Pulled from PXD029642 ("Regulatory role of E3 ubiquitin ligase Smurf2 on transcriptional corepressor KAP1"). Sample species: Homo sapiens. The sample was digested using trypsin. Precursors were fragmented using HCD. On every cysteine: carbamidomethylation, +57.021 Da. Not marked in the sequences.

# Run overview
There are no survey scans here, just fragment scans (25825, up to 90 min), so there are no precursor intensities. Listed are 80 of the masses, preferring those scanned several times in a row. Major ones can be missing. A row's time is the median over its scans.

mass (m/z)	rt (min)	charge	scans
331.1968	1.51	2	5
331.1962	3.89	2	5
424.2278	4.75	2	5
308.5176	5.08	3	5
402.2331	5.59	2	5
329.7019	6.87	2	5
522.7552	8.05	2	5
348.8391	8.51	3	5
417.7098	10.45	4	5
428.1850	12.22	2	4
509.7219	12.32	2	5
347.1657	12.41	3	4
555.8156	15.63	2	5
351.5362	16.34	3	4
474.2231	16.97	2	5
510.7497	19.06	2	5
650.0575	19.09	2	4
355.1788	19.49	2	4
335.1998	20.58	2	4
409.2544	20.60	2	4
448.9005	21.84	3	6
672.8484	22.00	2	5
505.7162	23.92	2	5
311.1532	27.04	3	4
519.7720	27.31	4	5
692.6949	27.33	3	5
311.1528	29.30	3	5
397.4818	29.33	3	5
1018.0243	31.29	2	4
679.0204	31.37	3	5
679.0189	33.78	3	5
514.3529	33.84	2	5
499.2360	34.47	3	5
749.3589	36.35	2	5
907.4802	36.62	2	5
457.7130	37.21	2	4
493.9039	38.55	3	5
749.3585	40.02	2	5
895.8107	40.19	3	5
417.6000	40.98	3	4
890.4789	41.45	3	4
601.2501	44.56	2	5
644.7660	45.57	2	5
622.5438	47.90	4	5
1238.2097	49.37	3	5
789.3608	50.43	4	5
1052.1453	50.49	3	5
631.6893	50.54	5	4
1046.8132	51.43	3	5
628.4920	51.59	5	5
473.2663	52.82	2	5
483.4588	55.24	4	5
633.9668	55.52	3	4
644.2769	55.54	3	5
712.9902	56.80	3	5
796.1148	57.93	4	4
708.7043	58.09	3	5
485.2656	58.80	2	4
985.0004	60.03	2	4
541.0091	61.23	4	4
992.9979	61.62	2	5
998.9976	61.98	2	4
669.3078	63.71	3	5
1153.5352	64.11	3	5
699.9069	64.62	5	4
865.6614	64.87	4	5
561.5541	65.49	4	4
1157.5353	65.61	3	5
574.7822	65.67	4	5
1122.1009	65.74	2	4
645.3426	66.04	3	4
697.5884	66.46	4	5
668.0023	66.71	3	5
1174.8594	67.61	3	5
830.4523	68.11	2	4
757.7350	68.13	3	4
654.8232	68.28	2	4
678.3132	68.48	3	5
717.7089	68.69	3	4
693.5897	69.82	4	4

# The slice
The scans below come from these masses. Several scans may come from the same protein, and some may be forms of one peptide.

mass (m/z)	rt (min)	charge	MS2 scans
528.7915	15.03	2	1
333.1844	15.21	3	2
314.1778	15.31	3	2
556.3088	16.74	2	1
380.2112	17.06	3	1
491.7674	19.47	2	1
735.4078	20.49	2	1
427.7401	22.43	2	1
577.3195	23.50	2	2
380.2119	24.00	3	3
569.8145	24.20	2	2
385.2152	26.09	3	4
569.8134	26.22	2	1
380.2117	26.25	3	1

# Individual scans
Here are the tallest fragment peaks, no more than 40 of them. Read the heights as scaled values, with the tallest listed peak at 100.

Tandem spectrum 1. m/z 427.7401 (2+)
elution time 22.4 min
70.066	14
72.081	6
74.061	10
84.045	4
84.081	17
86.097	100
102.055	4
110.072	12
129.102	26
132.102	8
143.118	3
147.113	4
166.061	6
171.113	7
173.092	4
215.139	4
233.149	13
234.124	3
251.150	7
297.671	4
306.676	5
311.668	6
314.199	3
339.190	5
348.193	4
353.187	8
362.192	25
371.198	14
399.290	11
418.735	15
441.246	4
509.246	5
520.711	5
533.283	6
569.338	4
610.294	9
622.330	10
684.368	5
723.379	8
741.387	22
Ions assigned: y1 +L at 132.102, y2 +T at 233.149, y4 +HA at 441.246, y5 +K at 569.338, y6 +D at 684.368, y7 +G at 741.387, y7++ at 371.198, b2 +LG at 171.113, b6 at 622.330, b6++ at 311.668, b7 +T at 723.379, b7++ at 362.192, y2-H2O at 215.139, b5-H2O at 533.283, b7-H2O++ at 353.187, a2 at 143.118, prec-H2O++ at 418.735, int AT at 173.092, T immonium at 74.061, K-NH3 immonium at 84.081, L/I immonium at 86.097, H immonium at 110.072
Assignment: LGDKHATL (very strong, 99%)
Source protein: Transcription intermediary factor 1-beta (TRIM28, Q13263)

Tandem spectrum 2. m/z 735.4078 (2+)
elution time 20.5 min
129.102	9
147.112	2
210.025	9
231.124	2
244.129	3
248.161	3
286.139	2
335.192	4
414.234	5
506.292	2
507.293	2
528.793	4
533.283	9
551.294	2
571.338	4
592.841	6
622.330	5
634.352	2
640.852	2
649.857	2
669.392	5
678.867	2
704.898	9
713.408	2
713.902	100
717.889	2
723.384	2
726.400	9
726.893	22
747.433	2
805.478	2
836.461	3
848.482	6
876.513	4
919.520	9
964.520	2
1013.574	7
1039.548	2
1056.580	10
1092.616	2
Against scan 1, this peptide measures about 615.34 Da heavier. The peaks in common include that scan's b6 and b7. Moved by the same mass, divided by the ion's charge: scan 1's y1 to 747.433 (y6 here), y2 to 848.482 (y7 here), y4 to 1056.580 (y9 here), y7++ to 678.867 (y12++ here).
Ions assigned: y1 +K at 147.112, y2 +T at 248.161, y3 +S at 335.192, y4 +K(carb) at 506.292, y5 +Q at 634.352, y6 +L at 747.433, y7 +T at 848.482, y8 +A at 919.520, y9 +H at 1056.580, y9++ at 528.793, y10++ +K at 592.841, y12++ +GD at 678.867, b3 +LGD at 286.139, b4 +K at 414.234, b5 +H at 551.294, b6 +A at 622.330, b7 +T at 723.384, b8 +L at 836.461, b9 +Q at 964.520, y1-H2O at 129.102, y9-NH3 at 1039.548, b5-H2O at 533.283, prec-H2O++ at 726.400, prec-NH3++ at 726.893, int DK at 244.129
Assignment: LGDKHATLQK(carb)STK (strong, 90%)
Source protein: Transcription intermediary factor 1-beta (TRIM28, Q13263)

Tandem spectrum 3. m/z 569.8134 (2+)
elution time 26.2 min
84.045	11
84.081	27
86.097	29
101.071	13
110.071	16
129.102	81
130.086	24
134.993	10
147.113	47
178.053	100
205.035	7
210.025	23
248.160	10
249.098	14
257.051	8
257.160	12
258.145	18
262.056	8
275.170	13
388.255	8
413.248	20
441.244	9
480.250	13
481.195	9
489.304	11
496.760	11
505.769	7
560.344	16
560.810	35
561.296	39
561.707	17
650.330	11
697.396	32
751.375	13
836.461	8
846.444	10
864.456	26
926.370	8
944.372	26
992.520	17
Ions assigned: y1 +K at 147.113, y2 +Q at 275.170, y3 +L at 388.255, y4 +T at 489.304, y5 +A at 560.344, y6 +H at 697.396, y7++ +K at 413.248, b6 at 650.330, b7 +T at 751.375, b8 +L at 864.456, b9 +Q at 992.520, b9++ at 496.760, y1-H2O at 129.102, y1-NH3 at 130.086, y2-H2O at 257.160, y2-NH3 at 258.145, b8-H2O at 846.444, a8 at 836.461, prec-H2O++ at 560.810, prec-NH3++ at 561.296, Q-NH3 immonium at 84.045, K-NH3 immonium at 84.081, L/I immonium at 86.097, Q immonium at 101.071, H immonium at 110.071
Assignment: (fo)-LGDKHATLQK (strong, 90%)
Source protein: Transcription intermediary factor 1-beta (TRIM28, Q13263)

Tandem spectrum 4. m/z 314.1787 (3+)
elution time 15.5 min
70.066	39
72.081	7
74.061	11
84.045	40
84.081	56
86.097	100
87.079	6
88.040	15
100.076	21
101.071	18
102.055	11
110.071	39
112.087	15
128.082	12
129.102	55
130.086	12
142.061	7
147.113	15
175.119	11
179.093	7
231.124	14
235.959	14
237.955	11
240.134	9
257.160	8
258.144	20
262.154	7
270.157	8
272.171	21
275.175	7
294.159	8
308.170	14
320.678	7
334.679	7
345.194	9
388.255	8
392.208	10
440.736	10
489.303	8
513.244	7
Compared with scan 3, this peptide measures about 198.10 Da lighter. Shared peaks include scan 3's y1, y2, y3 and y4.
Ions assigned: y1 +K at 147.113, y1++ at 74.061, y2 +Q at 275.175, y3 +L at 388.255, y4 +T at 489.303, y1-H2O at 129.102, y1-NH3 at 130.086, y2-H2O at 257.160, y2-NH3 at 258.144, a1 at 88.040, Q-NH3 immonium at 84.045, K-NH3 immonium at 84.081, L/I immonium at 86.097, Q immonium at 101.071, H immonium at 110.071
Assignment: DKHATLQK (moderate, 75%)
Source protein: Transcription intermediary factor 1-beta (TRIM28, Q13263), if the peptide is right

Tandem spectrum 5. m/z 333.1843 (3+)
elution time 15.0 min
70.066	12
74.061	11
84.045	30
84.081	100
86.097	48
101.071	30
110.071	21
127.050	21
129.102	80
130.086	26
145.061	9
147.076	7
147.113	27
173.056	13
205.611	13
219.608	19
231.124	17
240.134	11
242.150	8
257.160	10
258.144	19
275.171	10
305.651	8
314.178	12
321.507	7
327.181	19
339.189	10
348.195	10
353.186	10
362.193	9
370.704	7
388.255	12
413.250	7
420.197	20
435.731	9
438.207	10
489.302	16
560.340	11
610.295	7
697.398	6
Compared with scan 3, this peptide measures about 141.08 Da lighter. Shared peaks include that scan's y1, y2, y3, y4, y5, y6 and y7++. Moved by the same mass: scan 3's b7 to 610.295 (b6 here).
Ions assigned: y1 +K at 147.113, y1++ at 74.061, y2 +Q at 275.171, y3 +L at 388.255, y4 +T at 489.302, y5 +A at 560.340, y6 +H at 697.398, y7++ +K at 413.250, y8+++ +D at 314.178, b2 +GD at 173.056, b4 +KH at 438.207, b4++ at 219.608, b6 +AT at 610.295, b6++ at 305.651, b7++ +L at 362.193, y1-H2O at 129.102, y1-NH3 at 130.086, y2-H2O at 257.160, y2-NH3 at 258.144, b4-H2O at 420.197, b7-H2O++ at 353.186, a2 at 145.061, prec-H2O+++ at 327.181, int LQ at 242.150, Q-NH3 immonium at 84.045, K-NH3 immonium at 84.081, L/I immonium at 86.097, Q immonium at 101.071, H immonium at 110.071
Assignment: GDKHATLQK (very strong, 99%)
Source protein: Transcription intermediary factor 1-beta (TRIM28, Q13263)

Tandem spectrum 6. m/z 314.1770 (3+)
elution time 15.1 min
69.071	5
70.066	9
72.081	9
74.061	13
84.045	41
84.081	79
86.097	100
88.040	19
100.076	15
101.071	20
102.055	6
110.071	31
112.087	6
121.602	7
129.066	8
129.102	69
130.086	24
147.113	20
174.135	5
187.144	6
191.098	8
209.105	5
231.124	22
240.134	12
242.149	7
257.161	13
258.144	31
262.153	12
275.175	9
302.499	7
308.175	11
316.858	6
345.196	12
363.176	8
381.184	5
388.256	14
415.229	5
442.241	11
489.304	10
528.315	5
Relative to scan 5, the neutral mass is about 57.02 Da lighter. The peaks in common include scan 5's y1, y1++, y2, y3 and y4. Moved by the same mass, divided by the ion's charge: that scan's b4 to 381.184 (b3 here), b4++ to 191.098 (b3++ here).
Ions assigned: y1 +K at 147.113, y1++ at 74.061, y2 +Q at 275.175, y3 +L at 388.256, y4 +T at 489.304, b3 +DKH at 381.184, b3++ at 191.098, y1-H2O at 129.102, y1-NH3 at 130.086, y2-H2O at 257.161, y2-NH3 at 258.144, b3-H2O at 363.176, a1 at 88.040, prec-H2O+++ at 308.175, int HA at 209.105, int LQ at 242.149, Q-NH3 immonium at 84.045, K-NH3 immonium at 84.081, L/I immonium at 86.097, Q immonium at 101.071, H immonium at 110.071
Assignment: DKHATLQK (very strong, 99%)
Source protein: Transcription intermediary factor 1-beta (TRIM28, Q13263)

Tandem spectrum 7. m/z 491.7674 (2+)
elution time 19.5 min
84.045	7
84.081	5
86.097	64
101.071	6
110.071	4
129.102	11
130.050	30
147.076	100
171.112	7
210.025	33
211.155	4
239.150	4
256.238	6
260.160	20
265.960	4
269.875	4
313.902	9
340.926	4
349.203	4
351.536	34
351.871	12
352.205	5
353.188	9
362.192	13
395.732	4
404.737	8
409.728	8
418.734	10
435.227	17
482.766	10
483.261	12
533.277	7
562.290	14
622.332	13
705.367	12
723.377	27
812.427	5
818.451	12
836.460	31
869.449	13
Against scan 1, this peptide measures about 128.05 Da heavier. Shared peaks include that scan's b2, b6, b7 and b7++. Shifted by that mass, divided by the ion's charge: scan 1's y1 to 260.160 (y2 here), y6 to 812.427 (y7 here), y7 to 869.449 (y8 here), y7++ to 435.227 (y8++ here).
Ions assigned: y1 +Q at 147.076, y2 +L at 260.160, y6++ at 349.203, y7 +D at 812.427, y8 +G at 869.449, y8++ at 435.227, b2 +LG at 171.112, b6 at 622.332, b7 +T at 723.377, b7++ at 362.192, b8 +L at 836.460, b8++ at 418.734, y1-NH3 at 130.050, b5-H2O at 533.277, b7-H2O at 705.367, b7-H2O++ at 353.188, b8-H2O at 818.451, b8-H2O++ at 409.728, prec-H2O++ at 482.766, Q-NH3 immonium at 84.045, K-NH3 immonium at 84.081, L/I immonium at 86.097, Q immonium at 101.071, H immonium at 110.071
Assignment: LGDKHATLQ (very strong, 99%)
Source protein: Transcription intermediary factor 1-beta (TRIM28, Q13263)

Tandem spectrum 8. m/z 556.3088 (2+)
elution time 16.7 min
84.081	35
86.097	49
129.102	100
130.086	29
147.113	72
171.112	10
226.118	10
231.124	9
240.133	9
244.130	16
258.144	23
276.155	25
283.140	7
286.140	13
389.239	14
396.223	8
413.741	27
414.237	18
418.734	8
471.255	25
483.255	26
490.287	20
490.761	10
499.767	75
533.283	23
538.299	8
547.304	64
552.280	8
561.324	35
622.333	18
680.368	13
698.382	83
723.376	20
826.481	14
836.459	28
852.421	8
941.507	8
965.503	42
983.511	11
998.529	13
Relative to scan 3, this peptide measures about 27.01 Da lighter. Recurring here: scan 3's y1. Shifted by that mass, divided by the ion's charge: that scan's b9 to 965.503, b9++ to 483.255.
Ions assigned: y1 +K at 147.113, y2 +Q(deam) at 276.155, y3 +L at 389.239, y4 +T at 490.287, y5 +A at 561.324, y6 +H at 698.382, y7 +K at 826.481, y7++ at 413.741, y8 +D at 941.507, y8++ at 471.255, y9 +G at 998.529, y9++ at 499.767, b2 +LG at 171.112, b3 +D at 286.140, b4 +K at 414.237, b6 +HA at 622.333, b7 +T at 723.376, b8 +L at 836.459, b8++ at 418.734, b9 +Q(deam) at 965.503, b9++ at 483.255, y1-H2O at 129.102, y1-NH3 at 130.086, y6-H2O at 680.368, y9-H2O++ at 490.761, b4-H2O at 396.223, b5-H2O at 533.283, a3 at 258.144, prec-H2O++ at 547.304, int DK at 244.130, K-NH3 immonium at 84.081, L/I immonium at 86.097
Assignment: LGDKHATLQ(deam)K (very strong, 99%)
Source protein: Transcription intermediary factor 1-beta (TRIM28, Q13263)

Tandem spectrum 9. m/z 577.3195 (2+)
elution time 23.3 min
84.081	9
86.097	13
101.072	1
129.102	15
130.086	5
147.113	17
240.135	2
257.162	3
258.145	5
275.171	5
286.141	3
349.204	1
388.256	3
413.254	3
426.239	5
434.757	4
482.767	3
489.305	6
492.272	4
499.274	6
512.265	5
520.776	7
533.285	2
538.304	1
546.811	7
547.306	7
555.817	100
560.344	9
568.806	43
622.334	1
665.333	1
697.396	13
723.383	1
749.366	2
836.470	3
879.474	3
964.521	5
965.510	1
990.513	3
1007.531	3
Against scan 2, this peptide measures about 316.18 Da lighter. Recurring here: that scan's b3 and y1. Shifted by that mass, divided by the ion's charge: scan 2's y10++ to 434.757 (y7++ here), y12++ to 520.776 (y9++ here).
Ions assigned: y1 +K at 147.113, y2 +Q at 275.171, y3 +L at 388.256, y4 +T at 489.305, y5 +A at 560.344, y6 +H at 697.396, y6++ at 349.204, y7++ +K(carb) at 434.757, y8++ +D at 492.272, y9++ +G at 520.776, b3 +LGD at 286.141, b6 +K(carb)HA at 665.333, b8 +TL at 879.474, b9 +Q at 1007.531, y1-H2O at 129.102, y1-NH3 at 130.086, y2-H2O at 257.162, y7-NH3++ at 426.239, y8-H2O at 965.510, y9-NH3++ at 512.265, b7-NH3 at 749.366, b9-NH3 at 990.513, a3 at 258.145, prec-NH3++ at 568.806, K-NH3 immonium at 84.081, L/I immonium at 86.097, Q immonium at 101.072
Assignment: LGDK(carb)HATLQK (strong, 90%)
Source protein: Transcription intermediary factor 1-beta (TRIM28, Q13263)

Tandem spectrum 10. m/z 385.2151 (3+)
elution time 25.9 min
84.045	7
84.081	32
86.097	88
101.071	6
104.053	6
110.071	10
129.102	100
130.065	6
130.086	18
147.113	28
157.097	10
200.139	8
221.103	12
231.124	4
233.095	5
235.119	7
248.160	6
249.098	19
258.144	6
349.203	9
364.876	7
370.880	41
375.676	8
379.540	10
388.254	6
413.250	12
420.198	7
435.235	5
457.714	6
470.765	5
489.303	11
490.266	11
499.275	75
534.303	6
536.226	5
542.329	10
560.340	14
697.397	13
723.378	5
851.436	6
Same neutral mass as scan 9, in a different charge state, but 3 min later. A modification may sit on another residue here, which would move the fragments between the two sites. Shared peaks include that scan's y1, y3, y4, y5, y6 and y6++.
Ions assigned: y1 +K at 147.113, y3 +LQ at 388.254, y4 +T at 489.303, y5 +A at 560.340, y6 +H at 697.397, y6++ at 349.203, y7++ +K at 413.250, y8++ +D at 470.765, y9++ +G at 499.275, b1 +(carb)-L at 157.097, y1-NH3 at 130.086, y2-NH3 at 258.144, y5-H2O at 542.329, y9-H2O++ at 490.266, a1 at 129.102, prec-NH3+++ at 379.540, Q-NH3 immonium at 84.045, K-NH3 immonium at 84.081, L/I immonium at 86.097, Q immonium at 101.071, H immonium at 110.071
Assignment: (carb)-LGDKHATLQK (strong, 85%)
Source protein: Transcription intermediary factor 1-beta (TRIM28, Q13263)

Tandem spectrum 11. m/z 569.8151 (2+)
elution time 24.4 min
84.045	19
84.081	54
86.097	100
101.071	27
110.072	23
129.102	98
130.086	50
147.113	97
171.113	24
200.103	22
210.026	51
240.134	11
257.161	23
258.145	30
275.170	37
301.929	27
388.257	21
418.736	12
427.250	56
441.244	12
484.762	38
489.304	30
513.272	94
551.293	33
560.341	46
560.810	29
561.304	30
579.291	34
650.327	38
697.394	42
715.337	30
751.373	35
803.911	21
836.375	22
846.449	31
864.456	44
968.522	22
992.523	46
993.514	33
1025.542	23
Same precursor as scan 3, but 2 min earlier. A modification may sit on another residue here, which would move the fragments between the two sites. The peaks in common include that scan's b8, b9, y1, y2, y3, y4, y5 and y6.
Ions assigned: y1 +K at 147.113, y2 +Q at 275.170, y3 +L at 388.257, y4 +T at 489.304, y5 +A at 560.341, y6 +H at 697.394, y7++ +K(fo) at 427.250, y8 +D at 968.522, y8++ at 484.762, y9 +G at 1025.542, y9++ at 513.272, b2 +LG at 171.113, b5 +DK(fo)H at 579.291, b6 +A at 650.327, b7 +T at 751.373, b8 +L at 864.456, b9 +Q at 992.523, y1-H2O at 129.102, y1-NH3 at 130.086, y2-H2O at 257.161, y7-NH3++ at 418.736, b8-H2O at 846.449, a3 at 258.145, a5 at 551.293, prec-H2O++ at 560.810, prec-NH3++ at 561.304, Q-NH3 immonium at 84.045, K-NH3 immonium at 84.081, L/I immonium at 86.097, Q immonium at 101.071, H immonium at 110.072
Assignment: LGDK(fo)HATLQK (strong, 90%)
Source protein: Transcription intermediary factor 1-beta (TRIM28, Q13263)

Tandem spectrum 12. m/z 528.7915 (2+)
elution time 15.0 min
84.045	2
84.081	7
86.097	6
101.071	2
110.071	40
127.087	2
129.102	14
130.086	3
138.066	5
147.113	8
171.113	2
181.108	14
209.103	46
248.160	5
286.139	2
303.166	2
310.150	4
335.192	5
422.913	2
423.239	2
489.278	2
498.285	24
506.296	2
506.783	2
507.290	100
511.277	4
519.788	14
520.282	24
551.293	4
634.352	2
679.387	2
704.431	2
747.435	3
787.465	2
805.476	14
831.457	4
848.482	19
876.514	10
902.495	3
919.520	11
Against scan 2, this peptide measures about 413.23 Da lighter. Recurring here: scan 2's y1, y2, y3, y4, y5, y6, y7 and y8. Moved by the same mass: that scan's b6 to 209.103 (b2 here), b7 to 310.150 (b3 here), b8 to 423.239 (b4 here), b9 to 551.293 (b5 here).
Ions assigned: y1 +K at 147.113, y2 +T at 248.160, y3 +S at 335.192, y4 +K(carb) at 506.296, y5 +Q at 634.352, y6 +L at 747.435, y7 +T at 848.482, y8 +A at 919.520, b2 +HA at 209.103, b3 +T at 310.150, b4 +L at 423.239, b5 +Q at 551.293, y1-H2O at 129.102, y1-NH3 at 130.086, y7-NH3 at 831.457, y8-NH3 at 902.495, a2 at 181.108, prec-H2O++ at 519.788, prec-NH3++ at 520.282, Q-NH3 immonium at 84.045, K-NH3 immonium at 84.081, L/I immonium at 86.097, Q immonium at 101.071, H immonium at 110.071
Assignment: HATLQK(carb)STK (strong, 90%)
Source protein: Transcription intermediary factor 1-beta (TRIM28, Q13263)

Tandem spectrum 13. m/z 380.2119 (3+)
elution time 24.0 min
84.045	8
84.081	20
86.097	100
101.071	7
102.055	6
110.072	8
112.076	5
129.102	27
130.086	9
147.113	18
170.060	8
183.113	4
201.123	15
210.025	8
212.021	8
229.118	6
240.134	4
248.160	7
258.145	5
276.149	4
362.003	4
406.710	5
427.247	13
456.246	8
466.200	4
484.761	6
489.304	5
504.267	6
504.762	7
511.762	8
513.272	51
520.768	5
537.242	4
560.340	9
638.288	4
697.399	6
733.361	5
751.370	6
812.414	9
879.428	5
The same neutral mass as scan 3, in a different charge state, but 2 min earlier. A modification may sit on another residue here, which would move the fragments between the two sites. Shared peaks include that scan's b7, y1, y4, y5 and y6.
Ions assigned: y1 +K at 147.113, y4 +TLQ at 489.304, y5 +A at 560.340, y6 +H at 697.399, y7++ +K(fo) at 427.247, y8++ +D at 484.761, y9++ +G at 513.272, b7 at 751.370, y1-H2O at 129.102, y1-NH3 at 130.086, y9-H2O++ at 504.267, y9-NH3++ at 504.762, b7-H2O at 733.361, a3 at 258.145, int GDK(fo)H at 466.200, Q-NH3 immonium at 84.045, K-NH3 immonium at 84.081, L/I immonium at 86.097, Q immonium at 101.071, H immonium at 110.072
Assignment: LGDK(fo)HATLQK (strong, 90%)
Source protein: Transcription intermediary factor 1-beta (TRIM28, Q13263)

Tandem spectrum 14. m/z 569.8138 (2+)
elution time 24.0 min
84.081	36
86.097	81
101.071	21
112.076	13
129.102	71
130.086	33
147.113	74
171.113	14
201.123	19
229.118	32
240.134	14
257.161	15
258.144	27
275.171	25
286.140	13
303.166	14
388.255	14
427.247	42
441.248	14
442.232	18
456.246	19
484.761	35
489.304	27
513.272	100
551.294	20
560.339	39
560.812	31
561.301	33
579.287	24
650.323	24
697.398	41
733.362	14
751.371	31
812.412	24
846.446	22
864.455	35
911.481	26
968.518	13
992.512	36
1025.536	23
The same precursor as scan 3, but 2 min earlier. A modification may sit on another residue here, which would move the fragments between the two sites. Shared peaks include scan 3's b8, b9, y1, y2, y3, y4, y5 and y6.
Ions assigned: y1 +K at 147.113, y2 +Q at 275.171, y3 +L at 388.255, y4 +T at 489.304, y5 +A at 560.339, y6 +H at 697.398, y7++ +K(fo) at 427.247, y8 +D at 968.518, y8++ at 484.761, y9 +G at 1025.536, y9++ at 513.272, b2 +LG at 171.113, b3 +D at 286.140, b4 +K(fo) at 442.232, b5 +H at 579.287, b6 +A at 650.323, b7 +T at 751.371, b8 +L at 864.455, b9 +Q at 992.512, y1-H2O at 129.102, y1-NH3 at 130.086, y2-H2O at 257.161, b7-H2O at 733.362, b8-H2O at 846.446, a3 at 258.144, a5 at 551.294, prec-H2O++ at 560.812, prec-NH3++ at 561.301, K-NH3 immonium at 84.081, L/I immonium at 86.097, Q immonium at 101.071
Assignment: LGDK(fo)HATLQK (strong, 90%)
Source protein: Transcription intermediary factor 1-beta (TRIM28, Q13263)

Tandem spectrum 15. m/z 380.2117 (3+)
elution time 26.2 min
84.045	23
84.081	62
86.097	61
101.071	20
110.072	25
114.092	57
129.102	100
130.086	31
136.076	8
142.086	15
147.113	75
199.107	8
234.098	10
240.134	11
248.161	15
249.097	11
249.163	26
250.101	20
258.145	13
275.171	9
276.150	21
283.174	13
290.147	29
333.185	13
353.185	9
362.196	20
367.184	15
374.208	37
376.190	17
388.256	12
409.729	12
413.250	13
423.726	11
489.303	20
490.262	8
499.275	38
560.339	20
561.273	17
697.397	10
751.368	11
Same neutral mass as scan 14, in a different charge state, but 2 min later. A modification may sit on another residue here, which would move the fragments between the two sites. Recurring here: that scan's b7, y1, y2, y3, y4, y5 and y6.
Ions assigned: y1 +K at 147.113, y2 +Q at 275.171, y3 +L at 388.256, y4 +T at 489.303, y5 +A at 560.339, y6 +H at 697.397, y7++ +K at 413.250, y9++ +GD at 499.275, y9+++ at 333.185, b1 +(fo)-L at 142.086, b2 +G at 199.107, b5++ +DKH at 290.147, b7 +AT at 751.368, b7++ at 376.190, y1-H2O at 129.102, y1-NH3 at 130.086, y2-NH3 at 258.145, b5-H2O at 561.273, b7-H2O++ at 367.184, b8-H2O++ at 423.726, a1 at 114.092, prec-H2O+++ at 374.208, Q-NH3 immonium at 84.045, K-NH3 immonium at 84.081, L/I immonium at 86.097, Q immonium at 101.071, H immonium at 110.072
Assignment: (fo)-LGDKHATLQK (strong, 85%)
Source protein: Transcription intermediary factor 1-beta (TRIM28, Q13263)

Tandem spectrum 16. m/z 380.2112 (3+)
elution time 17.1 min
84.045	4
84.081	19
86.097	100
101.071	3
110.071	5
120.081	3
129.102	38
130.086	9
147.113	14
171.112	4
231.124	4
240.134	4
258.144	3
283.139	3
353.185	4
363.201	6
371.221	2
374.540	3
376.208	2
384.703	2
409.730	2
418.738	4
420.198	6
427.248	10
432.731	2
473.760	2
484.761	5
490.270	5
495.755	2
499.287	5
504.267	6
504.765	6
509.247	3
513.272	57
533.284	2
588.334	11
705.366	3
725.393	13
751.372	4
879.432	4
The same neutral mass as scan 14, in a different charge state, but 7 min earlier. A modification may sit on another residue here, which would move the fragments between the two sites. Recurring here: that scan's b2, b7, y1, y7++, y8++ and y9++.
Ions assigned: y1 +K at 147.113, y5 at 588.334, y6 +H at 725.393, y6++ at 363.201, y7++ +K at 427.248, y8++ +D at 484.761, y9++ +G at 513.272, b2 +LG at 171.112, b7 at 751.372, b8++ +L at 432.731, y1-H2O at 129.102, y1-NH3 at 130.086, y4-H2O at 499.287, y7-NH3++ at 418.738, y9-H2O++ at 504.267, b5-H2O at 533.284, a3 at 258.144, prec-NH3+++ at 374.540, Q-NH3 immonium at 84.045, K-NH3 immonium at 84.081, L/I immonium at 86.097, Q immonium at 101.071, H immonium at 110.071, y9-H2O++ iso1 at 504.765
Assignment: LGDKHAT(fo)LQK (strong, 90%)
Source protein: Transcription intermediary factor 1-beta (TRIM28, Q13263)

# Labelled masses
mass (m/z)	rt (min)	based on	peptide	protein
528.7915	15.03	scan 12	HATLQK(carb)STK	TRIM28
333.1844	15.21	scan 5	GDKHATLQK	TRIM28
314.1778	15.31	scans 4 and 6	DKHATLQK	TRIM28
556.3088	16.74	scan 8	LGDKHATLQ(deam)K	TRIM28
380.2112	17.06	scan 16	LGDKHAT(fo)LQK	TRIM28
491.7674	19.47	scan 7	LGDKHATLQ	TRIM28
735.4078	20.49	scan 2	LGDKHATLQK(carb)STK	TRIM28
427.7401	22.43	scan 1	LGDKHATL	TRIM28
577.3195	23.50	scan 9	LGDK(carb)HATLQK	TRIM28
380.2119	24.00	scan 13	LGDK(fo)HATLQK	TRIM28
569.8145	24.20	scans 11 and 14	LGDK(fo)HATLQK	TRIM28
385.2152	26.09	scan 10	(carb)-LGDKHATLQK	TRIM28
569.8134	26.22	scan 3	(fo)-LGDKHATLQK	TRIM28
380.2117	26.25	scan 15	(fo)-LGDKHATLQK	TRIM28

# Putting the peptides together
- Scans 1, 2, 3, 5, 6, 7, 8, 9, 10, 11, 12, 13, 14, 15 and 16: 7 peptides of Transcription intermediary factor 1-beta (TRIM28, Q13263). These scans cover residues 263-275 of its 835 residues. Scan 4 may belong here too.